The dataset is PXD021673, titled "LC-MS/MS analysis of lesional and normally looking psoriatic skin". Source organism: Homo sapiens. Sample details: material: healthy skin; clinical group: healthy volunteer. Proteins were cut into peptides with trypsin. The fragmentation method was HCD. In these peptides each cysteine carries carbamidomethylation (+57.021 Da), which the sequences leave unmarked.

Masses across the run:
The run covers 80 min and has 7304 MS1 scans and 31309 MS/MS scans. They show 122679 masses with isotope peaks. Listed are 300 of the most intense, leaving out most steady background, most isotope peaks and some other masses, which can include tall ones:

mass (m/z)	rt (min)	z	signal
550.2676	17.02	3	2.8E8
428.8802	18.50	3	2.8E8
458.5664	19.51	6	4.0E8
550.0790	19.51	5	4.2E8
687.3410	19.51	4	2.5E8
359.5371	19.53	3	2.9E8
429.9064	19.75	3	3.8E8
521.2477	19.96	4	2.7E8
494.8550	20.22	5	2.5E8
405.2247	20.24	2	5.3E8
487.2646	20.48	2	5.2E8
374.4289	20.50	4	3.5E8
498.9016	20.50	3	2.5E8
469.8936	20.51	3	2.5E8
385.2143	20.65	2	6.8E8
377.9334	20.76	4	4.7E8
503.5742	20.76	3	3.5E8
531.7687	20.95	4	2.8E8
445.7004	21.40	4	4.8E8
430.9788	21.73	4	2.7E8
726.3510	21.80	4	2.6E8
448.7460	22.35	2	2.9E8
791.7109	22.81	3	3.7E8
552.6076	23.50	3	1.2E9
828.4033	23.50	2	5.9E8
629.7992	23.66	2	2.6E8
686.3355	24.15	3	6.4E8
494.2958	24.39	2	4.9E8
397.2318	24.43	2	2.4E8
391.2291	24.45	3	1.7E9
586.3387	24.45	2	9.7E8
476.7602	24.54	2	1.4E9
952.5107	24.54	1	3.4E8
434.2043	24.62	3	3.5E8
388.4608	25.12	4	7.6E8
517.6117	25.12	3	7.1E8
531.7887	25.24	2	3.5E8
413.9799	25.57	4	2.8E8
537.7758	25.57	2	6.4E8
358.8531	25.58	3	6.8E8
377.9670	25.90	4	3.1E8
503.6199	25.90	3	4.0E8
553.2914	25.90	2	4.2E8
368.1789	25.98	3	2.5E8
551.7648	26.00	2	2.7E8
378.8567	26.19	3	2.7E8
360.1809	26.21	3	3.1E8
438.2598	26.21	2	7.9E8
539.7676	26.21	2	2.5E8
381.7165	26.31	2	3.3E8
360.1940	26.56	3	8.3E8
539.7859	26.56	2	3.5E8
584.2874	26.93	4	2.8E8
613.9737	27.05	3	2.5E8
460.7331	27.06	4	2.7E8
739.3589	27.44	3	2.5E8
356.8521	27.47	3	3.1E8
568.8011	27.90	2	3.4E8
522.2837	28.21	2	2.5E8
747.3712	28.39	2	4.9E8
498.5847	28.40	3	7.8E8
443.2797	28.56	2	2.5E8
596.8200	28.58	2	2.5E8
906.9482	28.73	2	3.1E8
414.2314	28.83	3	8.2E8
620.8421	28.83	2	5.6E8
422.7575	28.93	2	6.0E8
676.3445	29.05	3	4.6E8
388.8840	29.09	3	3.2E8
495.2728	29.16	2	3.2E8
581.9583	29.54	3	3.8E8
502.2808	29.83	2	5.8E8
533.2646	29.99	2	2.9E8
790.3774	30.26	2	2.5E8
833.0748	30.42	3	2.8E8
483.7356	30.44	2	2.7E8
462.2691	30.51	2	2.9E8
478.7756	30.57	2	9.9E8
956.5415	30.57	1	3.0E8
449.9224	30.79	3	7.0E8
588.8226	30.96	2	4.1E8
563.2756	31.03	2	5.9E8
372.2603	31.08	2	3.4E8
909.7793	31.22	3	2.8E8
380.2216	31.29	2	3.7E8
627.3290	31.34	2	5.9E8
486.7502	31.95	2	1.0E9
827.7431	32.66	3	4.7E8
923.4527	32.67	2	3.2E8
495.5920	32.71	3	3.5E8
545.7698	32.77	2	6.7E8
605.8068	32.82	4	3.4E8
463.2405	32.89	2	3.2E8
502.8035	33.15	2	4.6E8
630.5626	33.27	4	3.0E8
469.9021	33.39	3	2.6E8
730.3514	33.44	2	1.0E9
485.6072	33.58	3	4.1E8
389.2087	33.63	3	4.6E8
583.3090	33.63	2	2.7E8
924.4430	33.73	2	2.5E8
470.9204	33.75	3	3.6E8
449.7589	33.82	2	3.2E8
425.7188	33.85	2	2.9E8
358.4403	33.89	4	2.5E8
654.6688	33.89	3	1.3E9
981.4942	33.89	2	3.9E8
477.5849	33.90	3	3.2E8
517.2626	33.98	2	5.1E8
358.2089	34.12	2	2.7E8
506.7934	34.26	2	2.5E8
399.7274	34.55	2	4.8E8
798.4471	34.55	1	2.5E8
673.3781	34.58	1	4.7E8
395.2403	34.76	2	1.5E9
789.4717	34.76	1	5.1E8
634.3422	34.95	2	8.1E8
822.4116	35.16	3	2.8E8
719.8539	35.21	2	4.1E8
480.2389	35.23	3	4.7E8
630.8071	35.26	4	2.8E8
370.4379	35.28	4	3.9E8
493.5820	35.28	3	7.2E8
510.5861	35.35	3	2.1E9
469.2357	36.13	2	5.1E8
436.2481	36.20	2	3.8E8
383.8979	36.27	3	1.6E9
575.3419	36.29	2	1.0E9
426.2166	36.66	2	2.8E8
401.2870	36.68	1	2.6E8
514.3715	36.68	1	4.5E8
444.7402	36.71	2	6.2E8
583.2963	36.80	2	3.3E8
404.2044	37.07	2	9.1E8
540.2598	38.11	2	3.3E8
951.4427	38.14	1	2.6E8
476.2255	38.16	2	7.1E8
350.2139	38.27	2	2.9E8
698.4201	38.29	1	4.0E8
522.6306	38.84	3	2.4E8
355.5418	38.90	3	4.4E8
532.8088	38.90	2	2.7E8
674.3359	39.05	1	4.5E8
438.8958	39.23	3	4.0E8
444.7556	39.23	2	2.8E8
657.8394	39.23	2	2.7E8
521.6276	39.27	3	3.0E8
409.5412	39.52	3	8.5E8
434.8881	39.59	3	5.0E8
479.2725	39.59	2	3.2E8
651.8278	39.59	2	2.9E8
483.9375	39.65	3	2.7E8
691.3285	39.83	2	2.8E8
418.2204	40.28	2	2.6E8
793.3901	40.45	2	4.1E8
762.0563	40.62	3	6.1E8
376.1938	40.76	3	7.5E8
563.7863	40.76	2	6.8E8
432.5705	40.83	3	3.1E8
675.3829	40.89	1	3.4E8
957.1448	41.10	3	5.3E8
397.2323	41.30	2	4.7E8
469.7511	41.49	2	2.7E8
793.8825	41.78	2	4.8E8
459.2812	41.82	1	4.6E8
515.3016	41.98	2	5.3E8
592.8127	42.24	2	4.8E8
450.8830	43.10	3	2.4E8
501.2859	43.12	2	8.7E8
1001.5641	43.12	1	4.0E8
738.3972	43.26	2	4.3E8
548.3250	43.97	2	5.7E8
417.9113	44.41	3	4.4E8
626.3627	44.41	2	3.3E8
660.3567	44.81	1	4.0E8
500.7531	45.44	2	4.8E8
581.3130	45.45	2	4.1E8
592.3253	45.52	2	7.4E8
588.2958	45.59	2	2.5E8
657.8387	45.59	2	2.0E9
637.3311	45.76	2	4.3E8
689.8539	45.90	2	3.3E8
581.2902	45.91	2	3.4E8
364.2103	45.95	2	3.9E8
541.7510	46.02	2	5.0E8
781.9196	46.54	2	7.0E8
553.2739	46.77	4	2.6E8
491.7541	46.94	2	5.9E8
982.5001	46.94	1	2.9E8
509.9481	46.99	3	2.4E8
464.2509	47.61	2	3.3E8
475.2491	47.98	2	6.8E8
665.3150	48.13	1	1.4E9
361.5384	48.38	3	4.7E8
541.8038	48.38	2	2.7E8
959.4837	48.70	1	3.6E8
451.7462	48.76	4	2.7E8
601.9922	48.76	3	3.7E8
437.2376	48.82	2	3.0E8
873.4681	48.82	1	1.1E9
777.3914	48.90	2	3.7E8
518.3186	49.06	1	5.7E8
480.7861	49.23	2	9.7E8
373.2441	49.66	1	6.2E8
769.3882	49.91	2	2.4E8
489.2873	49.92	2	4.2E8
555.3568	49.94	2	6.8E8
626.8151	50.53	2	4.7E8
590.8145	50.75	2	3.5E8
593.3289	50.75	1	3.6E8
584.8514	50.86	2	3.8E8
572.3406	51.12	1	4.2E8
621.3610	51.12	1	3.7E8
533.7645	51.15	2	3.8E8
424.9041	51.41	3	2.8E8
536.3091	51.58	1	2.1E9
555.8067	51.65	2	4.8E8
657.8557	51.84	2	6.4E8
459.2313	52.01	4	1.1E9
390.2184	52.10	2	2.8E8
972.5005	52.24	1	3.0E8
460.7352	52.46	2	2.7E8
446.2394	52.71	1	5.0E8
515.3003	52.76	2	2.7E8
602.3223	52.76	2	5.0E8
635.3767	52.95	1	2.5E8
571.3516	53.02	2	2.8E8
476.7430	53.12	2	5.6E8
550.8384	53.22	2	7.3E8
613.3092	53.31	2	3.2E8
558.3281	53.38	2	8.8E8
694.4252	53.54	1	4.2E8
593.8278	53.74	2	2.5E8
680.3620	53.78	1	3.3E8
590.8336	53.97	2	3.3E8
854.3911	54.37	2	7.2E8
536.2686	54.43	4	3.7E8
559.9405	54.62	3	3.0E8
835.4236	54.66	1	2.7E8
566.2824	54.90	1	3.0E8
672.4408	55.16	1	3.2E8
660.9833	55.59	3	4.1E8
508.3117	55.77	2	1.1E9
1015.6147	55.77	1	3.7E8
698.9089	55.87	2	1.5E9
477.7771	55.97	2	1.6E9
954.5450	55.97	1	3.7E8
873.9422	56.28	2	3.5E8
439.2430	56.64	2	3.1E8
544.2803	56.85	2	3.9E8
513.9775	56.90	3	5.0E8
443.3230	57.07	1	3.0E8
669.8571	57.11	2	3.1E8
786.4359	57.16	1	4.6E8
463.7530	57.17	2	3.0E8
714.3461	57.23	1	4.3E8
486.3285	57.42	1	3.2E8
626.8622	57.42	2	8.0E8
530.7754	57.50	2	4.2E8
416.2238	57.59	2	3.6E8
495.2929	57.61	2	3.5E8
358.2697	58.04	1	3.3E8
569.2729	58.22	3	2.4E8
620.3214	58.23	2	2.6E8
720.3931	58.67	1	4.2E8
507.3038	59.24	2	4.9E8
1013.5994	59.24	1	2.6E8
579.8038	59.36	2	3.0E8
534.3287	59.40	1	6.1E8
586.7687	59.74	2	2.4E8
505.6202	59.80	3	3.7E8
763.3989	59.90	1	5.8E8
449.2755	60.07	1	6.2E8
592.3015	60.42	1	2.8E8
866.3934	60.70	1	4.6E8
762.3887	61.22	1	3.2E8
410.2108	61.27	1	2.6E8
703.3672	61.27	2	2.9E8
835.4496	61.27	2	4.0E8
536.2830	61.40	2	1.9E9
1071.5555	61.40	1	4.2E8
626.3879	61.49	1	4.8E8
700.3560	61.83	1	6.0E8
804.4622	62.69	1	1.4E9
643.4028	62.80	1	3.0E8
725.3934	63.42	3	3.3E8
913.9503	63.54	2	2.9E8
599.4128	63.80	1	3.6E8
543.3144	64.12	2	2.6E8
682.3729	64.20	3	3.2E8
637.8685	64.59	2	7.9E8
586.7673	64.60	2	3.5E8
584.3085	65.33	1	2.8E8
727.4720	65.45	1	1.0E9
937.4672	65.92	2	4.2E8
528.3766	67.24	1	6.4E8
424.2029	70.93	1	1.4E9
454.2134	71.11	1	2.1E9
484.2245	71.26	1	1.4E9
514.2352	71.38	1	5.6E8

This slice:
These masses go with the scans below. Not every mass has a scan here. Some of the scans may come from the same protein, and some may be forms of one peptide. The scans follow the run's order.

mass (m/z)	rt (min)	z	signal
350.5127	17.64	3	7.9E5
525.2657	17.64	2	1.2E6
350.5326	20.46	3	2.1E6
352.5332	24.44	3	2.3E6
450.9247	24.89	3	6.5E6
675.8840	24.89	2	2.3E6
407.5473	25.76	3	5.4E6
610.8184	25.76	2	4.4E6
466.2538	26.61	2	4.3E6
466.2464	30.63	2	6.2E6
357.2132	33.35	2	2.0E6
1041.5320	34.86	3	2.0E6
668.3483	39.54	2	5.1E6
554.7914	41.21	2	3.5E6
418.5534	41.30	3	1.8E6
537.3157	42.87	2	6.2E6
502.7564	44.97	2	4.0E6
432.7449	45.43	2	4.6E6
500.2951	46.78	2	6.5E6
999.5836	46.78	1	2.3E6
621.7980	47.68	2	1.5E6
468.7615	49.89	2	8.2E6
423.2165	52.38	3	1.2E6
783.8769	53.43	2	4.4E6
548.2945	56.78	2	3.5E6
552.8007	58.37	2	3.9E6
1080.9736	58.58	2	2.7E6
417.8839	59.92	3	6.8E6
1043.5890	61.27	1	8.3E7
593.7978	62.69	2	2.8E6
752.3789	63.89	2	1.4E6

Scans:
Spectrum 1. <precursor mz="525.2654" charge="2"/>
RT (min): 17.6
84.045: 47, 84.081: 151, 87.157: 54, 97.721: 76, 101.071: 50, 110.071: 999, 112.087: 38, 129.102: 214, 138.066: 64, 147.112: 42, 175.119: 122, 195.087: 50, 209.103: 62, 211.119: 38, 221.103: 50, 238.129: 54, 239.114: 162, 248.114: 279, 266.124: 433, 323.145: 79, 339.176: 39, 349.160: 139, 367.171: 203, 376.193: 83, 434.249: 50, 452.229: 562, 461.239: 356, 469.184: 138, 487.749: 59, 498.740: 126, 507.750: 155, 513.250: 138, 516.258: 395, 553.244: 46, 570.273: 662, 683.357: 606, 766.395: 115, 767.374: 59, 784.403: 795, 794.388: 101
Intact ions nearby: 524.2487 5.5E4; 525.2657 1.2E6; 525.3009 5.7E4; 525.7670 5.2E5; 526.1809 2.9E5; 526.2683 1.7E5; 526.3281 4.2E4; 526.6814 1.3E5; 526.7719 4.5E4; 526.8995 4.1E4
Fragment matches:
y1	175.119
y3	376.193
y4	513.250
y5	570.273
y6	683.357
y7	784.403
y8(2+)	461.239
b3	266.124
b4	367.171
y5-NH3	553.244
y7-H2O	766.395
y7-NH3	767.374
y8-H2O(2+)	452.229
y9-H2O(2+)	487.749
b3-H2O	248.114
b4-H2O	349.160
a2	101.071
a3	238.129
a4	339.176
prec-H2O(2+)	516.258
GH internal	195.087
AH internal	209.103
HT-CO internal	211.119
HT-H2O internal	221.103
HT internal	239.114
imm. H	110.071
imm. R-NH3	112.087
Top hit: GAHTLGHNSR
How sure: firm

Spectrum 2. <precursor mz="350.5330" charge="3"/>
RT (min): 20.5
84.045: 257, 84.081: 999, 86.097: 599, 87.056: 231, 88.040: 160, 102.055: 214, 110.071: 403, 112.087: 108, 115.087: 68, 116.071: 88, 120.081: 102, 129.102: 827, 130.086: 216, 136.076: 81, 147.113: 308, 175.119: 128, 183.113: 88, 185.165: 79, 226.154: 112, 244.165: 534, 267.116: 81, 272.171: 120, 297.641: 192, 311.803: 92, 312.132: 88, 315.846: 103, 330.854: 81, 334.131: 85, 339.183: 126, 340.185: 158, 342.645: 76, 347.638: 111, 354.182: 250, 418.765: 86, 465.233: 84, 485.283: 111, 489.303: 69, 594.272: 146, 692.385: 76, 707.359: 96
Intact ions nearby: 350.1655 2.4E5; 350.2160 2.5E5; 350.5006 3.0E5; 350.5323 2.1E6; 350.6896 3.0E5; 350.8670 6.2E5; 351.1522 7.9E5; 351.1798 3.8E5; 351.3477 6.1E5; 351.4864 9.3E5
Fragment matches:
y1	147.113
y2	244.165
b4	465.233
b5	594.272
b5(2+)	297.641
b6	707.359
b6(2+)	354.182
y1-H2O	129.102
y1-NH3	130.086
y2-H2O	226.154
a1	87.056
imm. E-H2O	84.045
imm. K-NH3	84.081
imm. L/I	86.097
imm. E	102.055
imm. H	110.071
imm. R-NH3	112.087
Top hit: NGRHEIVPK
How sure: firm

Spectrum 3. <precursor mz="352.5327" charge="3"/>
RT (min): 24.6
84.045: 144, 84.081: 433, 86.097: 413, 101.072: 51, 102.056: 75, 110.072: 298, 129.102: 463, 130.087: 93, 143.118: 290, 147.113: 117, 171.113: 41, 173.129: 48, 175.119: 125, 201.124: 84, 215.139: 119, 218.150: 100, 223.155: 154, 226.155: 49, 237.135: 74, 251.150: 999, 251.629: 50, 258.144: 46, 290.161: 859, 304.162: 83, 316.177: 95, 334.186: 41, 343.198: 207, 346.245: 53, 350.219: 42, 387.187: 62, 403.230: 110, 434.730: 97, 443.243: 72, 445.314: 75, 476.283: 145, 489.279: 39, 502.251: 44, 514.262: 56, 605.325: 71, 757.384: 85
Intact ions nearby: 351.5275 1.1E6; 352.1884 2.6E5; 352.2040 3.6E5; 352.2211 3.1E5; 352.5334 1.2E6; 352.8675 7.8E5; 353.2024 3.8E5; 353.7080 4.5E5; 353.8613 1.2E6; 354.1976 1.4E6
Fragment matches:
y1	175.119
y2	304.162
y3	403.230
y6	757.384
y7(2+)	443.243
b2	171.113
y4-NH3	514.262
y7-NH3(2+)	434.730
a2	143.118
imm. E-H2O	84.045
imm. K-NH3	84.081
imm. L/I	86.097
imm. Q	101.072
imm. E	102.056
Top hit: GLKPEQVER
How sure: good

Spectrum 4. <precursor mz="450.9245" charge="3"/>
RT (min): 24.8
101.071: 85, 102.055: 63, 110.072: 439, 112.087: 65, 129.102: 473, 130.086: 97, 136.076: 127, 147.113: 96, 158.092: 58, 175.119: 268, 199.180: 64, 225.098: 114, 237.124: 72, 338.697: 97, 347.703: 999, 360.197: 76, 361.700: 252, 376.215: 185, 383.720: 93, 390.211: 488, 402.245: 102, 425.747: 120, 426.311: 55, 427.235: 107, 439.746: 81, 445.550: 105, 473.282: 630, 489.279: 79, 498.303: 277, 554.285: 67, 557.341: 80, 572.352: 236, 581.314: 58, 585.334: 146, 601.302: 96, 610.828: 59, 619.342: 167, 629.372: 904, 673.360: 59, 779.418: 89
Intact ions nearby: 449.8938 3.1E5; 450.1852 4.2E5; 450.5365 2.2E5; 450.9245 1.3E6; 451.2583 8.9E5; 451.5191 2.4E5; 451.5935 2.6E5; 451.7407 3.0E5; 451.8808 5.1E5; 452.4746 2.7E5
Fragment matches:
y1	175.119
y3	402.245
y4	473.282
y5	572.352
y6	629.372
y7(2+)	383.720
y8(2+)	427.235
y11(2+)	619.342
b4	498.303
b5	585.334
b6(2+)	361.700
b7	779.418
b7(2+)	390.211
b8(2+)	439.746
y1-NH3	158.092
y10-NH3(2+)	554.285
y11-NH3(2+)	610.828
a2	199.180
a5	557.341
SH internal	225.098
imm. Q	101.071
imm. H	110.072
imm. R-NH3	112.087
Top hit: ILRDSHGVAQVR
How sure: firm

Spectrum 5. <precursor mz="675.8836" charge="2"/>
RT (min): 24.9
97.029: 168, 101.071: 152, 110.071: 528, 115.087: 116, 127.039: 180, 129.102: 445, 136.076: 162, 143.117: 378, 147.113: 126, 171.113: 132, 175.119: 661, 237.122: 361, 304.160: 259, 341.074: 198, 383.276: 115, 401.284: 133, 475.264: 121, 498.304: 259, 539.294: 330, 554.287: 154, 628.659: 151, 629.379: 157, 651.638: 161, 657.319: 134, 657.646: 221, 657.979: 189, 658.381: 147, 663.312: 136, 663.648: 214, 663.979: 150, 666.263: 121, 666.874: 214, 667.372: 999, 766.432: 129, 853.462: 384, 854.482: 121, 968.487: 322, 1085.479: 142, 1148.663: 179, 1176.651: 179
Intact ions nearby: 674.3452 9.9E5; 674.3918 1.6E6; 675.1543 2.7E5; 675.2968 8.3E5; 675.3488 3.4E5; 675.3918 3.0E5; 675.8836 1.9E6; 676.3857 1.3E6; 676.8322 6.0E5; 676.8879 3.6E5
Same neutral mass as scan 4, at another charge and at about the same time. Shared peaks include scan 4's b4, y1 and y6.
Fragment matches:
y1	175.119
y6	629.379
y7	766.432
y8	853.462
y9	968.487
b3	383.276
b4	498.304
b9(2+)	475.264
b10(2+)	539.294
b11	1176.651
y10-NH3(2+)	554.287
prec-H2O(2+)	666.874
prec-NH3(2+)	667.372
VA-CO internal	143.117
VA internal	171.113
imm. Q	101.071
imm. H	110.071
Top hit: ILRDSHGVAQVR
How sure: firm

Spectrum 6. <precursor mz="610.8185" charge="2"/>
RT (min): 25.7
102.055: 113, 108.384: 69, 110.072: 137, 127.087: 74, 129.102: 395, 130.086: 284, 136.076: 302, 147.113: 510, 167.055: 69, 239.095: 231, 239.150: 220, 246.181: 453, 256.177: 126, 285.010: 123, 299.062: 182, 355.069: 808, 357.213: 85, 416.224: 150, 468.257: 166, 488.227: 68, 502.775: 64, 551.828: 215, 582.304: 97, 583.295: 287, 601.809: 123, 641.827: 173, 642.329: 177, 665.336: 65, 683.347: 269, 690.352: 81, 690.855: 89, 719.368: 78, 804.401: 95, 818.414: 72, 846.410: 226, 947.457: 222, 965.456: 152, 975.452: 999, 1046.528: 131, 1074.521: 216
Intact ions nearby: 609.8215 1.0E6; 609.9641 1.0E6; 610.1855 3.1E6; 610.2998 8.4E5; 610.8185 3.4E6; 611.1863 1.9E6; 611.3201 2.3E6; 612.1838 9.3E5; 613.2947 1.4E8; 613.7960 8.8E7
Fragment matches:
y1	147.113
y2	246.181
y8	965.456
b2	256.177
b4	468.257
b5	582.304
b6	683.347
b7	846.410
b8	975.452
b8(2+)	488.227
b9	1074.521
y1-H2O	129.102
y1-NH3	130.086
y3-H2O	357.213
b2-NH3	239.150
b6-H2O	665.336
a7	818.414
a8	947.457
a9	1046.528
prec-H2O(2+)	601.809
imm. E	102.055
imm. Y	136.076
Top hit: VRPDNTYEVK
How sure: firm

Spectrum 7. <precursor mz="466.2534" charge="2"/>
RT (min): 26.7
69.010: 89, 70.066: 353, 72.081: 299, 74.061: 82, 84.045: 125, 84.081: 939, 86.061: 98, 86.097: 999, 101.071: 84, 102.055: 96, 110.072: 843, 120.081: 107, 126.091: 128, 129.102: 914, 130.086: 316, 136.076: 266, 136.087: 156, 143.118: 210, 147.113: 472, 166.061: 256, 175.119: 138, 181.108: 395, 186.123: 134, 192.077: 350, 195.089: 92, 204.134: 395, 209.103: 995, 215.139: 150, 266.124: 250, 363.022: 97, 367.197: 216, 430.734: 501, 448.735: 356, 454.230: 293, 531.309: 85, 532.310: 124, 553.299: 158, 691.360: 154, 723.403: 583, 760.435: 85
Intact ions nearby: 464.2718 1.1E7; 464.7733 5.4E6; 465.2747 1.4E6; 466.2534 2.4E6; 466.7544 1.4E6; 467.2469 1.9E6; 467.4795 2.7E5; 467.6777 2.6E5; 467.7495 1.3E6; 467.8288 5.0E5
Fragment matches:
y1	147.113
y1-H2O	129.102
y1-NH3	130.086
imm. K-NH3	84.081
imm. L/I	86.097
imm. H	110.072
imm. Y	136.076
Top hit: HYILNGSK
How sure: tentative
Not ruled out: AHLFQTSK [speculative]
Different peptides fit this precursor.

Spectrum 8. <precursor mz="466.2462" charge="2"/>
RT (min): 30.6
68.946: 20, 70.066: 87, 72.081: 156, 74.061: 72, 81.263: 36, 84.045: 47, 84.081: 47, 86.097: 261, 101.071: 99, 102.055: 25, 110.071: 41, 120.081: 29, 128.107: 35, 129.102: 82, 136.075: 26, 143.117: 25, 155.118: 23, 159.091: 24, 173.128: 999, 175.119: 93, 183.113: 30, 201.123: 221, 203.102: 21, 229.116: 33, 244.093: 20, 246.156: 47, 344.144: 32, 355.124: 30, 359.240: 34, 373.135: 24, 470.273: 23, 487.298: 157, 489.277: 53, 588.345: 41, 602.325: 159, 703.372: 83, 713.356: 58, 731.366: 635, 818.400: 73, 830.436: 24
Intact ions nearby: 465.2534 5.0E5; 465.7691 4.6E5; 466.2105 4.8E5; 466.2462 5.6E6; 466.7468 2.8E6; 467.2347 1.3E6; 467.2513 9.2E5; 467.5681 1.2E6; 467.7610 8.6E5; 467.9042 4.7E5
Fragment matches:
y1	175.119
y2	246.156
y3	359.240
y4	487.298
y5	602.325
y6	731.366
y7	830.436
b2	201.123
y4-NH3	470.273
y6-H2O	713.356
b2-H2O	183.113
a1	74.061
a2	173.128
DQ internal	244.093
VED internal	344.144
EDQ-H2O internal	355.124
EDQ internal	373.135
imm. V	72.081
imm. E-H2O	84.045
imm. L/I	86.097
imm. Q	101.071
imm. E	102.055
Top hit: TVEDQLAR
How sure: firm

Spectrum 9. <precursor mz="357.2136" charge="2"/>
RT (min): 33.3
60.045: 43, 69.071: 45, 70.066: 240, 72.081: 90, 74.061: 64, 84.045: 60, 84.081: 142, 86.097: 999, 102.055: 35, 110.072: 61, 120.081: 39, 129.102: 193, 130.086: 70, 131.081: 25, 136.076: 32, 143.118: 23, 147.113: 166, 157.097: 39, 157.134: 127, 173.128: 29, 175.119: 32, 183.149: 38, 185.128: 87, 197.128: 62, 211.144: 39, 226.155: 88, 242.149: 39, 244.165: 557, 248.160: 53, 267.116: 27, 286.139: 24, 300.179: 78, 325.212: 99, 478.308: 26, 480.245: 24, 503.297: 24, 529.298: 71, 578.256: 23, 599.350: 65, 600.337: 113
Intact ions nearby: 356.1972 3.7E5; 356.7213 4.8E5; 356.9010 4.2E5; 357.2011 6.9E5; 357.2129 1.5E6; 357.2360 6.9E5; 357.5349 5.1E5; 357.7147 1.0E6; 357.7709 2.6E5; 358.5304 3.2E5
Fragment matches:
y1	147.113
y2	244.165
y5	529.298
y6	600.337
b2	185.128
b3	242.149
y1-H2O	129.102
y1-NH3	130.086
y2-H2O	226.155
a2	157.134
GLD internal	286.139
imm. P	70.066
imm. K-NH3	84.081
imm. L/I	86.097
Top hit: IAGLDPK
How sure: firm

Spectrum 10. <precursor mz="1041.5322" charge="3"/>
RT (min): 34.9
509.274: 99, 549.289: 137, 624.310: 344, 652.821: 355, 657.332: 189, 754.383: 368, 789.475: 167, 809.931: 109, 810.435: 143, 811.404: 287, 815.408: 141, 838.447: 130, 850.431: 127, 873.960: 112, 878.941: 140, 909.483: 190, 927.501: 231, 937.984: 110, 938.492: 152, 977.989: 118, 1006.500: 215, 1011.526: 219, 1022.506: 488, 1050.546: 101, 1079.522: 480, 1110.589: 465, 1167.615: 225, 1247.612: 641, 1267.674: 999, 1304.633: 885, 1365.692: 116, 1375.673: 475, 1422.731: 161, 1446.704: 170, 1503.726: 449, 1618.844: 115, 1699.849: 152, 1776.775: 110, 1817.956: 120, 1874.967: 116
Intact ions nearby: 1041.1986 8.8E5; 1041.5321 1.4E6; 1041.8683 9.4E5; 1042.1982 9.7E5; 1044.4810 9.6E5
Fragment matches: -
Top hit: no confident match

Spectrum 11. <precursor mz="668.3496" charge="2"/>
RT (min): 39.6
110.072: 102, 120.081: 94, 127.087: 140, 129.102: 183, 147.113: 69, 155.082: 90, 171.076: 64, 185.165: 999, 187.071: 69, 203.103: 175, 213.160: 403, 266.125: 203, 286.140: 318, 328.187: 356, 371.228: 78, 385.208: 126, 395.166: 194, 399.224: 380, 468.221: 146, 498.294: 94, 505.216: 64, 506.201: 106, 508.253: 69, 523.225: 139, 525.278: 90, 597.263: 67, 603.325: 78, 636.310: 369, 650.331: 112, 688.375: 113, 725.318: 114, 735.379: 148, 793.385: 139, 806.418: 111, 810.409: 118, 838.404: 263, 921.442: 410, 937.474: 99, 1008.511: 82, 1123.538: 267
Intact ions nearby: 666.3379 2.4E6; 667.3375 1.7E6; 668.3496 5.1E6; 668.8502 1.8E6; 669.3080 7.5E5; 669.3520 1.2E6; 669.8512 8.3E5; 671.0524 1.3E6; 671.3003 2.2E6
Fragment matches:
y2	203.103
y4	468.221
y5	597.263
y6	725.318
y7	838.404
y8	937.474
y9	1008.511
y10	1123.538
b2	213.160
b3	328.187
b4	399.224
b5	498.294
a2	185.165
a4	371.228
DA internal	187.071
HQ internal	266.125
VDA internal	286.140
VDAV internal	385.208
QEH internal	395.166
IQEH internal	508.253
QEHQ internal	523.225
imm. H	110.072
Top hit: IVDAVIQEHQPS
How sure: firm

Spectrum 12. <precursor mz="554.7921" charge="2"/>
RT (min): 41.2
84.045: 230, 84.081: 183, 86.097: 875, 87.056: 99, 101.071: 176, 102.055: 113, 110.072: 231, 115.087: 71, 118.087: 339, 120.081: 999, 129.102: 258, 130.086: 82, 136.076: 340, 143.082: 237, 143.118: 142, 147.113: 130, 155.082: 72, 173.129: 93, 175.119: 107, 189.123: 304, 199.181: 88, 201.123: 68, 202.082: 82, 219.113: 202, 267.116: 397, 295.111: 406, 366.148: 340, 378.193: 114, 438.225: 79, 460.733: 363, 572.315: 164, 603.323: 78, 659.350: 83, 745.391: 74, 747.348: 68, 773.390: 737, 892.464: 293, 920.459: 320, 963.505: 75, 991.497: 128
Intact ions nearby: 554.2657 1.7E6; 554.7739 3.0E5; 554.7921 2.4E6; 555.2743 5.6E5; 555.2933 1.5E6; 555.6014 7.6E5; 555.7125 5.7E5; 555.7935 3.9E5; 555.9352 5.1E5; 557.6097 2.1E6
Fragment matches:
y1	118.087
y2	189.123
b5	572.315
b6	659.350
b7	773.390
b8	920.459
b8(2+)	460.733
b9	991.497
b7-H2O(2+)	378.193
a7	745.391
a8	892.464
a9	963.505
imm. Q-NH3	84.045
imm. N	87.056
imm. Q	101.071
imm. F	120.081
Top hit: SRVTQSNFAV
How sure: firm

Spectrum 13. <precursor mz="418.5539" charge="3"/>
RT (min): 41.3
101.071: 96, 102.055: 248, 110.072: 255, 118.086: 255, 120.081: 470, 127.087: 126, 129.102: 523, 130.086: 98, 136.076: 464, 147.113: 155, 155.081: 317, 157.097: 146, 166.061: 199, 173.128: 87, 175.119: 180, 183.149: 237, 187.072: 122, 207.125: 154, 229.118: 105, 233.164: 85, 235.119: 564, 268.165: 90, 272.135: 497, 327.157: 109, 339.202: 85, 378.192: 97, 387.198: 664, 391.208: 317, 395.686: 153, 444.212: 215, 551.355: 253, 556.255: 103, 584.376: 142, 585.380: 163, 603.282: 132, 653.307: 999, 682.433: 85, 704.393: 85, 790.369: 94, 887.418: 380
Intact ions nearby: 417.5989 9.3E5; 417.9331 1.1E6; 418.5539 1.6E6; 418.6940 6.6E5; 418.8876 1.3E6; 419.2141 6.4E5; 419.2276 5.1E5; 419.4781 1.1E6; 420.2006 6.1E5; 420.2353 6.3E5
Fragment matches:
y1	175.119
y4	556.255
y5	653.307
y5(2+)	327.157
y6	790.369
y6(2+)	395.686
y7	887.418
y7(2+)	444.212
b2	157.097
a2	129.102
GP-CO internal	127.087
GP internal	155.081
PH-CO internal	207.125
PH internal	235.119
GPL internal	268.165
imm. H	110.072
imm. Y	136.076
Top hit: VGPLPHPSYMR
How sure: firm

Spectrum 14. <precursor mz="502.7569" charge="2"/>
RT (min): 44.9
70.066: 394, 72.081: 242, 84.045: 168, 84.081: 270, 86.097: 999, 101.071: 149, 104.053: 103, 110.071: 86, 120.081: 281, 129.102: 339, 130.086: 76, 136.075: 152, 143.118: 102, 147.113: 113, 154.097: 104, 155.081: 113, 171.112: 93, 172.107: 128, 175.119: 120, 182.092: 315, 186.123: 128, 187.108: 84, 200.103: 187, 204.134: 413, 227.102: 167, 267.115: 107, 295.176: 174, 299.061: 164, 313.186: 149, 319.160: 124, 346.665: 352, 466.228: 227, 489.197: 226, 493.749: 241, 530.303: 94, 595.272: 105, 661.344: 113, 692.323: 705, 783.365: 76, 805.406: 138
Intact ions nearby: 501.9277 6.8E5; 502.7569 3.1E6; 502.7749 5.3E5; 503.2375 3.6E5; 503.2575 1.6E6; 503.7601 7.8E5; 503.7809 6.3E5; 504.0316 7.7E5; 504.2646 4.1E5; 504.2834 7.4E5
Fragment matches:
y1	147.113
y2	204.134
y3	319.160
y4	466.228
y5	595.272
y6	692.323
y6(2+)	346.665
y7	805.406
b2	200.103
b3	313.186
y1-H2O	129.102
y1-NH3	130.086
y2-H2O	186.123
y2-NH3	187.108
b2-H2O	182.092
b3-H2O	295.176
b7-H2O	783.365
a1	101.071
a2	172.107
prec-H2O(2+)	493.749
PE internal	227.102
PEFD internal	489.197
imm. P	70.066
imm. E-H2O	84.045
imm. K-NH3	84.081
imm. L/I	86.097
imm. F	120.081
Top hit: QALPEFDGK
How sure: firm

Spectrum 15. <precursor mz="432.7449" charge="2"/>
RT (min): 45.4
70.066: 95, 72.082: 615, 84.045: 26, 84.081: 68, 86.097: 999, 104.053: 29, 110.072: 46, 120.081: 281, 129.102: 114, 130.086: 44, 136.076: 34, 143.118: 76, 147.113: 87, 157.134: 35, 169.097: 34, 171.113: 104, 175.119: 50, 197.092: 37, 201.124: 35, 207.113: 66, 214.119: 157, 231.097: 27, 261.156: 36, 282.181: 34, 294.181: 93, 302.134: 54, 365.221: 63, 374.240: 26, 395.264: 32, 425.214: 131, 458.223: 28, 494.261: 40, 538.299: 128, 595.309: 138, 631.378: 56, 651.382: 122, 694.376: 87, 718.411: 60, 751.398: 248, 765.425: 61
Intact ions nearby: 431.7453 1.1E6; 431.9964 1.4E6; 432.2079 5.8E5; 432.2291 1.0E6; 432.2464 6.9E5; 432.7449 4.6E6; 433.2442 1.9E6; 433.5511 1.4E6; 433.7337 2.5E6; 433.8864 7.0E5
Fragment matches:
y1	147.113
y2	294.181
y3	365.221
y4	494.261
y5	595.309
y6	694.376
y7	751.398
b2	171.113
y1-H2O	129.102
y1-NH3	130.086
a2	143.118
VT internal	201.124
TE internal	231.097
TEA internal	302.134
imm. V	72.082
imm. E-H2O	84.045
imm. K-NH3	84.081
imm. L/I	86.097
imm. F	120.081
Top hit: LGVTEAFK
How sure: firm

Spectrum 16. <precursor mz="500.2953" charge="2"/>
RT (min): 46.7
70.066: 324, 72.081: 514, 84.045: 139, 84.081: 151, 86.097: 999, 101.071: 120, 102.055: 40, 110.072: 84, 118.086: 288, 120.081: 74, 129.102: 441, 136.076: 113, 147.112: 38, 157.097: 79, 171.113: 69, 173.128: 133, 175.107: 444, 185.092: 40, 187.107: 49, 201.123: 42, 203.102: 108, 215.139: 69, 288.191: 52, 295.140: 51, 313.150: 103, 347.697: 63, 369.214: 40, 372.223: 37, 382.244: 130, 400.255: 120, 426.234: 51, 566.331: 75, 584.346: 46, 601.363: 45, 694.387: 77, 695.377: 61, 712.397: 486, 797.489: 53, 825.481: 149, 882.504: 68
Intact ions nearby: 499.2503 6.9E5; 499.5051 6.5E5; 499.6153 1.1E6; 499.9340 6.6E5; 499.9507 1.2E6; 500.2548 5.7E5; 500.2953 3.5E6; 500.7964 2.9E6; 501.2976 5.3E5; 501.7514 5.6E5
Fragment matches:
y1	118.086
y2	175.107
y3	288.191
b4	400.255
b7	712.397
b8	825.481
b9	882.504
y2-H2O	157.097
b4-H2O	382.244
b6-H2O	566.331
b7-H2O	694.387
b7-NH3	695.377
b7-H2O(2+)	347.697
a8	797.489
GL internal	171.113
PS internal	185.092
LT internal	215.139
PSQ-H2O internal	295.140
PSQ internal	313.150
GLTP internal	369.214
PSQI internal	426.234
imm. P	70.066
imm. V	72.081
imm. Q-NH3	84.045
imm. K-NH3	84.081
imm. L/I	86.097
imm. Q	101.071
Top hit: KGLTPSQIGV
How sure: firm

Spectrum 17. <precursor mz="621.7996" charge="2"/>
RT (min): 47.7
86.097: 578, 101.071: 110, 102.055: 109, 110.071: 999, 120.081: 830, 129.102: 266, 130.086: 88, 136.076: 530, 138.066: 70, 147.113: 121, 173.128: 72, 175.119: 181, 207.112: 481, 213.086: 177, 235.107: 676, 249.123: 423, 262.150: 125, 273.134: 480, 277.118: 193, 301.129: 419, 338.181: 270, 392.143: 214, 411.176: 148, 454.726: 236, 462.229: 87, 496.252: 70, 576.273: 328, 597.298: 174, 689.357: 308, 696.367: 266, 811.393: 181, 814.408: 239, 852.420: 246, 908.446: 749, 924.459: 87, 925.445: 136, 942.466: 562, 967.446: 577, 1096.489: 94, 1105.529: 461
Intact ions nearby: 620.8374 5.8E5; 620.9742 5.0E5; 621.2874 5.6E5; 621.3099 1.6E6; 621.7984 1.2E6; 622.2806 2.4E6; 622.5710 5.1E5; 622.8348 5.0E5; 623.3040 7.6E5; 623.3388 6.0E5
Fragment matches:
y1	175.119
y2	338.181
y6	814.408
y7	942.466
y8	1105.529
b2	301.129
y7-H2O	924.459
y7-NH3	925.445
b3-H2O	411.176
a2	273.134
SF-CO internal	207.112
SF internal	235.107
imm. L/I	86.097
imm. Q	101.071
imm. E	102.055
imm. H	110.071
imm. F	120.081
imm. Y	136.076
Top hit: HYQSFLEYR
How sure: firm

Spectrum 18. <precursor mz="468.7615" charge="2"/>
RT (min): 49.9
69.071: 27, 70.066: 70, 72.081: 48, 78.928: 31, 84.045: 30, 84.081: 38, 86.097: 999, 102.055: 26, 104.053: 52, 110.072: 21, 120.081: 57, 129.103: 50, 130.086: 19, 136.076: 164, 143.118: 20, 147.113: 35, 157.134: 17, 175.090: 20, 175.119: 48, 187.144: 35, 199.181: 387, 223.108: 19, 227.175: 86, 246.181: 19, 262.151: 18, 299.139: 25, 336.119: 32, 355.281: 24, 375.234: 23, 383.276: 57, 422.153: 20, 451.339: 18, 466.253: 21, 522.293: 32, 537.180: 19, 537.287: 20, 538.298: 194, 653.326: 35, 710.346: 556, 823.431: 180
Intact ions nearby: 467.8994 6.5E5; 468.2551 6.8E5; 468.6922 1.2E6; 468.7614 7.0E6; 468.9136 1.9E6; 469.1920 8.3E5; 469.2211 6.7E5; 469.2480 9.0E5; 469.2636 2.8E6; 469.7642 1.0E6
Fragment matches:
y1	175.119
y2	262.151
y3	375.234
y4	538.298
y5	653.326
y6	710.346
y7	823.431
b2	227.175
a2	199.181
GDY internal	336.119
imm. L/I	86.097
imm. Y	136.076
Top hit: ILGDYLSR
How sure: firm

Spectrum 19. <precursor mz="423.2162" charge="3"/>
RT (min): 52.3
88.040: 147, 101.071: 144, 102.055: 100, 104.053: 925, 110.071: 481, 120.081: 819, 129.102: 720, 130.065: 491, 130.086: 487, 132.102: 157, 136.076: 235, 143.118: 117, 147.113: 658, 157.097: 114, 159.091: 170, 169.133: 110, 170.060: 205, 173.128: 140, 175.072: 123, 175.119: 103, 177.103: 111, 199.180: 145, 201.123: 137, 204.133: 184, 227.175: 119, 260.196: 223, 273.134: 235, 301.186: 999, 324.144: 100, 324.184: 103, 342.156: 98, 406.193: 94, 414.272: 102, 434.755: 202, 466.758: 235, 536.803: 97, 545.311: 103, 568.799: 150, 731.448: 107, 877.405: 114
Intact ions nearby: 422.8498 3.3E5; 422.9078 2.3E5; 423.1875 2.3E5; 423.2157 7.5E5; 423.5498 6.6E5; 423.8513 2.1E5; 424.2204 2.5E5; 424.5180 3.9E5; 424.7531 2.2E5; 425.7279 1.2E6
Fragment matches:
y1	147.113
y2	260.196
y7(2+)	466.758
y9(2+)	568.799
y1-H2O	129.102
y1-NH3	130.086
y6-CH4SO	731.448
y7-CH4SO(2+)	434.755
y9-CH4SO(2+)	536.803
GFH internal	342.156
imm. Q	101.071
imm. M	104.053
imm. H	110.071
imm. F	120.081
Top hit: MGFHQM(ox)FLLK
How sure: fair

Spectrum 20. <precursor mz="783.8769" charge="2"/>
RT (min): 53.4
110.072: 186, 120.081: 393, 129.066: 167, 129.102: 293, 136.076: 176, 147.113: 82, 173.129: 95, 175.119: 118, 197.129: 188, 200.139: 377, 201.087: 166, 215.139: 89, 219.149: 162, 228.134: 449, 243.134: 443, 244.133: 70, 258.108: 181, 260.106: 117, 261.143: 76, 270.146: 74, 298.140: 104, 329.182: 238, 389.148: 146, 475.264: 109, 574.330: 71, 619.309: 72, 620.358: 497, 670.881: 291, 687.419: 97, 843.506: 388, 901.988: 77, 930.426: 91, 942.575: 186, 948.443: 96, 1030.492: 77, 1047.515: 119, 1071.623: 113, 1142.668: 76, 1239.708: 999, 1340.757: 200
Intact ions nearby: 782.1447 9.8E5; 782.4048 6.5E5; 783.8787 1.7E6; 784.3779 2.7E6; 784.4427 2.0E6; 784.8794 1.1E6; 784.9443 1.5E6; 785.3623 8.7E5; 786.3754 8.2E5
Fragment matches:
y2	261.143
b5	619.309
b9	948.443
b10	1047.515
y2-H2O	243.134
b9-H2O	930.426
b10-NH3	1030.492
a2	219.149
imm. F	120.081
Top hit: VFDKEGNGTVMGAEI
How sure: fair

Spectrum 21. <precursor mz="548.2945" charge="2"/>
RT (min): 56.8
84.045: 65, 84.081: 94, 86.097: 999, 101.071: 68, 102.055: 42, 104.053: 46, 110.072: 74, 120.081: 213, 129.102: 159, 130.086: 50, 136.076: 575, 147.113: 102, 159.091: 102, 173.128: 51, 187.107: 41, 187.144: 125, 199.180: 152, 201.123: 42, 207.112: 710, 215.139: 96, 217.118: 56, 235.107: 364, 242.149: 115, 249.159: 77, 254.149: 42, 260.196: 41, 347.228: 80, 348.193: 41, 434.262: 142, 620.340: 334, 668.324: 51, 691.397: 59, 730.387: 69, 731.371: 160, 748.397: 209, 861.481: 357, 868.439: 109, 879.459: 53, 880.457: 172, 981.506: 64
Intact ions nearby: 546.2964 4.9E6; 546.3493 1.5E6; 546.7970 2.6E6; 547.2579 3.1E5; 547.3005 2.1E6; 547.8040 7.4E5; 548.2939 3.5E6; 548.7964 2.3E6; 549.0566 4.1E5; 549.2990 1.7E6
Fragment matches:
y1	147.113
y2	260.196
y3	347.228
y4	434.262
y5	620.340
y6	748.397
y7	861.481
b2	235.107
b3	348.193
y1-H2O	129.102
y1-NH3	130.086
y6-H2O	730.387
y6-NH3	731.371
a2	207.112
SL-CO internal	173.128
SL internal	201.123
LQ internal	242.149
imm. Q-NH3	84.045
imm. K-NH3	84.081
imm. L/I	86.097
imm. Q	101.071
imm. Y	136.076
imm. W	159.091
Top hit: AYLQWSSLK
How sure: firm

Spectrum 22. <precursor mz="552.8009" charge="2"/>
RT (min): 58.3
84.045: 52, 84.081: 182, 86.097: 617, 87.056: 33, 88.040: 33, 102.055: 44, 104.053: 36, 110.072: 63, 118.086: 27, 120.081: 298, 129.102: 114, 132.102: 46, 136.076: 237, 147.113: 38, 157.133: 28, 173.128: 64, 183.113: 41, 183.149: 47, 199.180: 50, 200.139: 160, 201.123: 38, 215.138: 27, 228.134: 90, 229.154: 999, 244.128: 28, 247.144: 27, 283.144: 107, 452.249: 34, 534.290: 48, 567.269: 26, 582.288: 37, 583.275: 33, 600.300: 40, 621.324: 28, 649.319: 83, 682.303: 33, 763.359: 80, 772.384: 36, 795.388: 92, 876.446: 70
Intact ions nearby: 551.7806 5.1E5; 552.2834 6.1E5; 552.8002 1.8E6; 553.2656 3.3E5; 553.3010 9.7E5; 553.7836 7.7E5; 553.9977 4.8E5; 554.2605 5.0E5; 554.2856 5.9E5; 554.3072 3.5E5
Fragment matches:
y1	132.102
y2	229.154
b2	228.134
b5	600.300
b6	763.359
b7	876.446
b5-H2O	582.288
b5-NH3	583.275
a1	87.056
a2	200.139
DK internal	244.128
KEYL internal	534.290
imm. E-H2O	84.045
imm. K-NH3	84.081
imm. L/I	86.097
imm. D	88.040
imm. E	102.055
imm. Y	136.076
Top hit: NLDKEYLPI
How sure: firm

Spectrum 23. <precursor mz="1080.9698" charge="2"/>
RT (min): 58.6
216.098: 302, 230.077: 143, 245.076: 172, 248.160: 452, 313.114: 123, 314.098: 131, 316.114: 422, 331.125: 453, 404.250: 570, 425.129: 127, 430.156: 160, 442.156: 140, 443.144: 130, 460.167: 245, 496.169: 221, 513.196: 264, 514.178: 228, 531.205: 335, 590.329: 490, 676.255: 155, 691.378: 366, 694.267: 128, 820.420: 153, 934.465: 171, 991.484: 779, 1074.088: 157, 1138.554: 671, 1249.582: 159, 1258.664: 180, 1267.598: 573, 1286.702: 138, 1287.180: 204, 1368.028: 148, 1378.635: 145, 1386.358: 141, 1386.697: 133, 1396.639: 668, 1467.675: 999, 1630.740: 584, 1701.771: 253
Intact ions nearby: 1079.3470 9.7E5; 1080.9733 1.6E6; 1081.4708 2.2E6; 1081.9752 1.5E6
Fragment matches:
y2	248.160
y4	404.250
y5	590.329
y6	691.378
y7	820.420
y8	934.465
y9	991.484
y10	1138.554
y11	1267.598
y12	1396.639
y13	1467.675
y14	1630.740
y15	1701.771
b2	216.098
b3	331.125
b4	460.167
b5	531.205
b6	694.267
y11-H2O	1249.582
y12-H2O	1378.635
b3-H2O	313.114
b3-NH3	314.098
b4-H2O	442.156
b4-NH3	443.144
b5-H2O	513.196
b5-NH3	514.178
b6-H2O	676.255
ND internal	230.077
DE internal	245.076
DEA internal	316.114
NDEA internal	430.156
Top hit: TNDEAYAEEFGNETWGVTK
How sure: firm

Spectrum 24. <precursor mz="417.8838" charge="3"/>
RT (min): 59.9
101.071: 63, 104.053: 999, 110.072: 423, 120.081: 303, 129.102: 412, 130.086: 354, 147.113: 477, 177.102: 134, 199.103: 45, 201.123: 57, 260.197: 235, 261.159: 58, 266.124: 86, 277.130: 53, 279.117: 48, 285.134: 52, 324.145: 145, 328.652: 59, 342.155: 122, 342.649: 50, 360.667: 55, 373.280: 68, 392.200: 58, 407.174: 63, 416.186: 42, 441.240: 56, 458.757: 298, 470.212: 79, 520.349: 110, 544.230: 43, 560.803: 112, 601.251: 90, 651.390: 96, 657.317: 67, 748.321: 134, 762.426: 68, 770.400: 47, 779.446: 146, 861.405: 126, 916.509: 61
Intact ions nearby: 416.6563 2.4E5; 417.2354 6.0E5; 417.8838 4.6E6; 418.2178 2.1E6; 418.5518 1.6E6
Fragment matches:
y1	147.113
y2	260.197
y3	373.280
y4	520.349
y5	651.390
y6	779.446
y7	916.509
y7(2+)	458.757
y9(2+)	560.803
b5	601.251
y1-H2O	129.102
y1-NH3	130.086
y6-NH3	762.426
FL internal	261.159
HQ internal	266.124
MF internal	279.117
FH internal	285.134
GFH internal	342.155
MFL internal	392.200
QMF internal	407.174
GFHQ internal	470.212
FHQM internal	544.230
imm. Q	101.071
imm. M	104.053
imm. H	110.072
imm. F	120.081
Top hit: MGFHQMFLLK
How sure: firm

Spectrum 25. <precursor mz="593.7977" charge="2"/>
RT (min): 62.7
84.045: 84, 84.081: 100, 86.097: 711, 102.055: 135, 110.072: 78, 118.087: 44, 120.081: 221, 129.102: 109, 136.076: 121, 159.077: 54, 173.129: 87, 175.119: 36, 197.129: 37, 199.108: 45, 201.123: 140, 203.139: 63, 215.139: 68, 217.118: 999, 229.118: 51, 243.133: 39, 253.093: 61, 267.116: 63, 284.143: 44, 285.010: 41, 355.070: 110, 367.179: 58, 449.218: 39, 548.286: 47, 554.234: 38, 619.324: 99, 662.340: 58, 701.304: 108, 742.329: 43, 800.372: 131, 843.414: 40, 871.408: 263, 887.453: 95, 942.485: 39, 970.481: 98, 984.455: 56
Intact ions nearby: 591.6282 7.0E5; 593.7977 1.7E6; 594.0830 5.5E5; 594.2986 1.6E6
Fragment matches:
y2	217.118
b2	253.093
b5	554.234
b6	701.304
b7	800.372
b8	871.408
b9	970.481
y1-H2O	102.055
y2-H2O	199.108
a8	843.414
a9	942.485
VP internal	197.129
PFGF internal	449.218
PFGFV internal	548.286
PFGFVA internal	619.324
imm. H	110.072
imm. F	120.081
Top hit: DHPFGFVAVPT
How sure: firm

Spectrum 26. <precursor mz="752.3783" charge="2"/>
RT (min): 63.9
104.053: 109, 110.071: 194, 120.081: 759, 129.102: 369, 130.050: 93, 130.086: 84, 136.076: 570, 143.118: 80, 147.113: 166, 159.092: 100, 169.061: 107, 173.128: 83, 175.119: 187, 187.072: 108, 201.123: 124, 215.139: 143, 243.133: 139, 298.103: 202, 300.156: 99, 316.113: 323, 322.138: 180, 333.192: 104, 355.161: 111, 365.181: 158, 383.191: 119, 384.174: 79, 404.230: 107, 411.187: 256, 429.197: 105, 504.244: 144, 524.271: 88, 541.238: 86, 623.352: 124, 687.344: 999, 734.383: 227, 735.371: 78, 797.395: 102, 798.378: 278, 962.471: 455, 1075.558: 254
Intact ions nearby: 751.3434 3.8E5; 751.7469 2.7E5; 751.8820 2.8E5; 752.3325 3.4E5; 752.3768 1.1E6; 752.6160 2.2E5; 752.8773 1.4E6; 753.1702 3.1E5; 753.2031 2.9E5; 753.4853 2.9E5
Fragment matches:
y1	147.113
y2	333.192
y3	404.230
y6	687.344
y8	962.471
y9	1075.558
b2	187.072
b3	316.113
b4	429.197
y1-H2O	129.102
y1-NH3	130.086
y7-H2O	797.395
y7-NH3	798.378
b2-H2O	169.061
b3-H2O	298.103
b4-H2O	411.187
b5-H2O	524.271
EL-CO internal	215.139
EL internal	243.133
GEL internal	300.156
PGEA internal	355.161
PGEAW internal	541.238
imm. F	120.081
imm. W	159.092
Top hit: EGELLFQPGEAWK
How sure: firm

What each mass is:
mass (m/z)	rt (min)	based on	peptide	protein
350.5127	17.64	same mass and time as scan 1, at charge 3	GAHTLGHNSR	PGLYRP2
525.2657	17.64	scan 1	GAHTLGHNSR	PGLYRP2
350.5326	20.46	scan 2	NGRHEIVPK	PSMA3
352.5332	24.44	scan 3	GLKPEQVER	GOT2
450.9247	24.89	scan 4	ILRDSHGVAQVR	RPS13
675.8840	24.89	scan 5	ILRDSHGVAQVR	RPS13
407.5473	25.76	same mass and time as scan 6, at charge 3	VRPDNTYEVK	CALR
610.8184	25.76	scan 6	VRPDNTYEVK	CALR
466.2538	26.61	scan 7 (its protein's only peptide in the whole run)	HYILNGSK (uncertain)	ACAD8 (or a close relative), if the peptide is right (rests on one peptide)
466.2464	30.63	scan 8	TVEDQLAR	VDAC1
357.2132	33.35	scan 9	IAGLDPK	PSMB3
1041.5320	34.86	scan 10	no label	-
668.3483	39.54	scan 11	IVDAVIQEHQPS	COMT
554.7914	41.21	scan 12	SRVTQSNFAV	VDAC1
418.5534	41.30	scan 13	VGPLPHPSYMR	AOC3 (or a close relative)
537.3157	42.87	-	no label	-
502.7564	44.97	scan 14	QALPEFDGK	HSP90B1 (or a close relative)
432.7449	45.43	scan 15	LGVTEAFK	GOT2
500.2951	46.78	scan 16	KGLTPSQIGV	RPS13
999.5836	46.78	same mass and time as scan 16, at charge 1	KGLTPSQIGV	RPS13
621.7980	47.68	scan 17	HYQSFLEYR	COMT
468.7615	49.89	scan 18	ILGDYLSR	PGLYRP2
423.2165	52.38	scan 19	MGFHQM(ox)FLLK (uncertain)	NUTF2, if the peptide is right
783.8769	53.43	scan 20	VFDKEGNGTVMGAEI (uncertain)	MYL6 (or a close relative), if the peptide is right
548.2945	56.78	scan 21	AYLQWSSLK	IGHV5-10-1 (or a close relative)
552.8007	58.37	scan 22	NLDKEYLPI	GOT2
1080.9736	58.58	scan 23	TNDEAYAEEFGNETWGVTK	CALR
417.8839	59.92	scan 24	MGFHQMFLLK	NUTF2
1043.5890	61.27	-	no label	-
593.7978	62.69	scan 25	DHPFGFVAVPT	UBE2I
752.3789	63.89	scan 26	EGELLFQPGEAWK	ITGB4

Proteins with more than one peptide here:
- Scans 1 and 18: 2 peptides of N-acetylmuramoyl-L-alanine amidase (PGLYRP2, Q96PD5). These scans cover residues 281-288 and 467-476 of its 576 residues.
- Scans 3, 15 and 22: 3 peptides of Aspartate aminotransferase, mitochondrial (GOT2, P00505). These scans cover residues 45-52, 91-99 and 385-393 of its 430 residues.
- Scans 4, 5 and 16: 2 peptides of Small ribosomal subunit protein uS15 (RPS13, P62277). These scans cover residues 43-64 of its 151 residues.
- Scans 6 and 23: 2 peptides of Calreticulin (CALR, P27797). These scans cover residues 176-185 and 333-351 of its 417 residues.
- Scans 8 and 12: 2 peptides of Non-selective voltage-gated ion channel VDAC1 (VDAC1, P21796). These scans cover residues 86-93 and 162-171 of its 283 residues.
- Scans 11 and 17: 2 peptides of Catechol O-methyltransferase (COMT, P21964). These scans cover residues 99-110 and 243-251 of its 271 residues.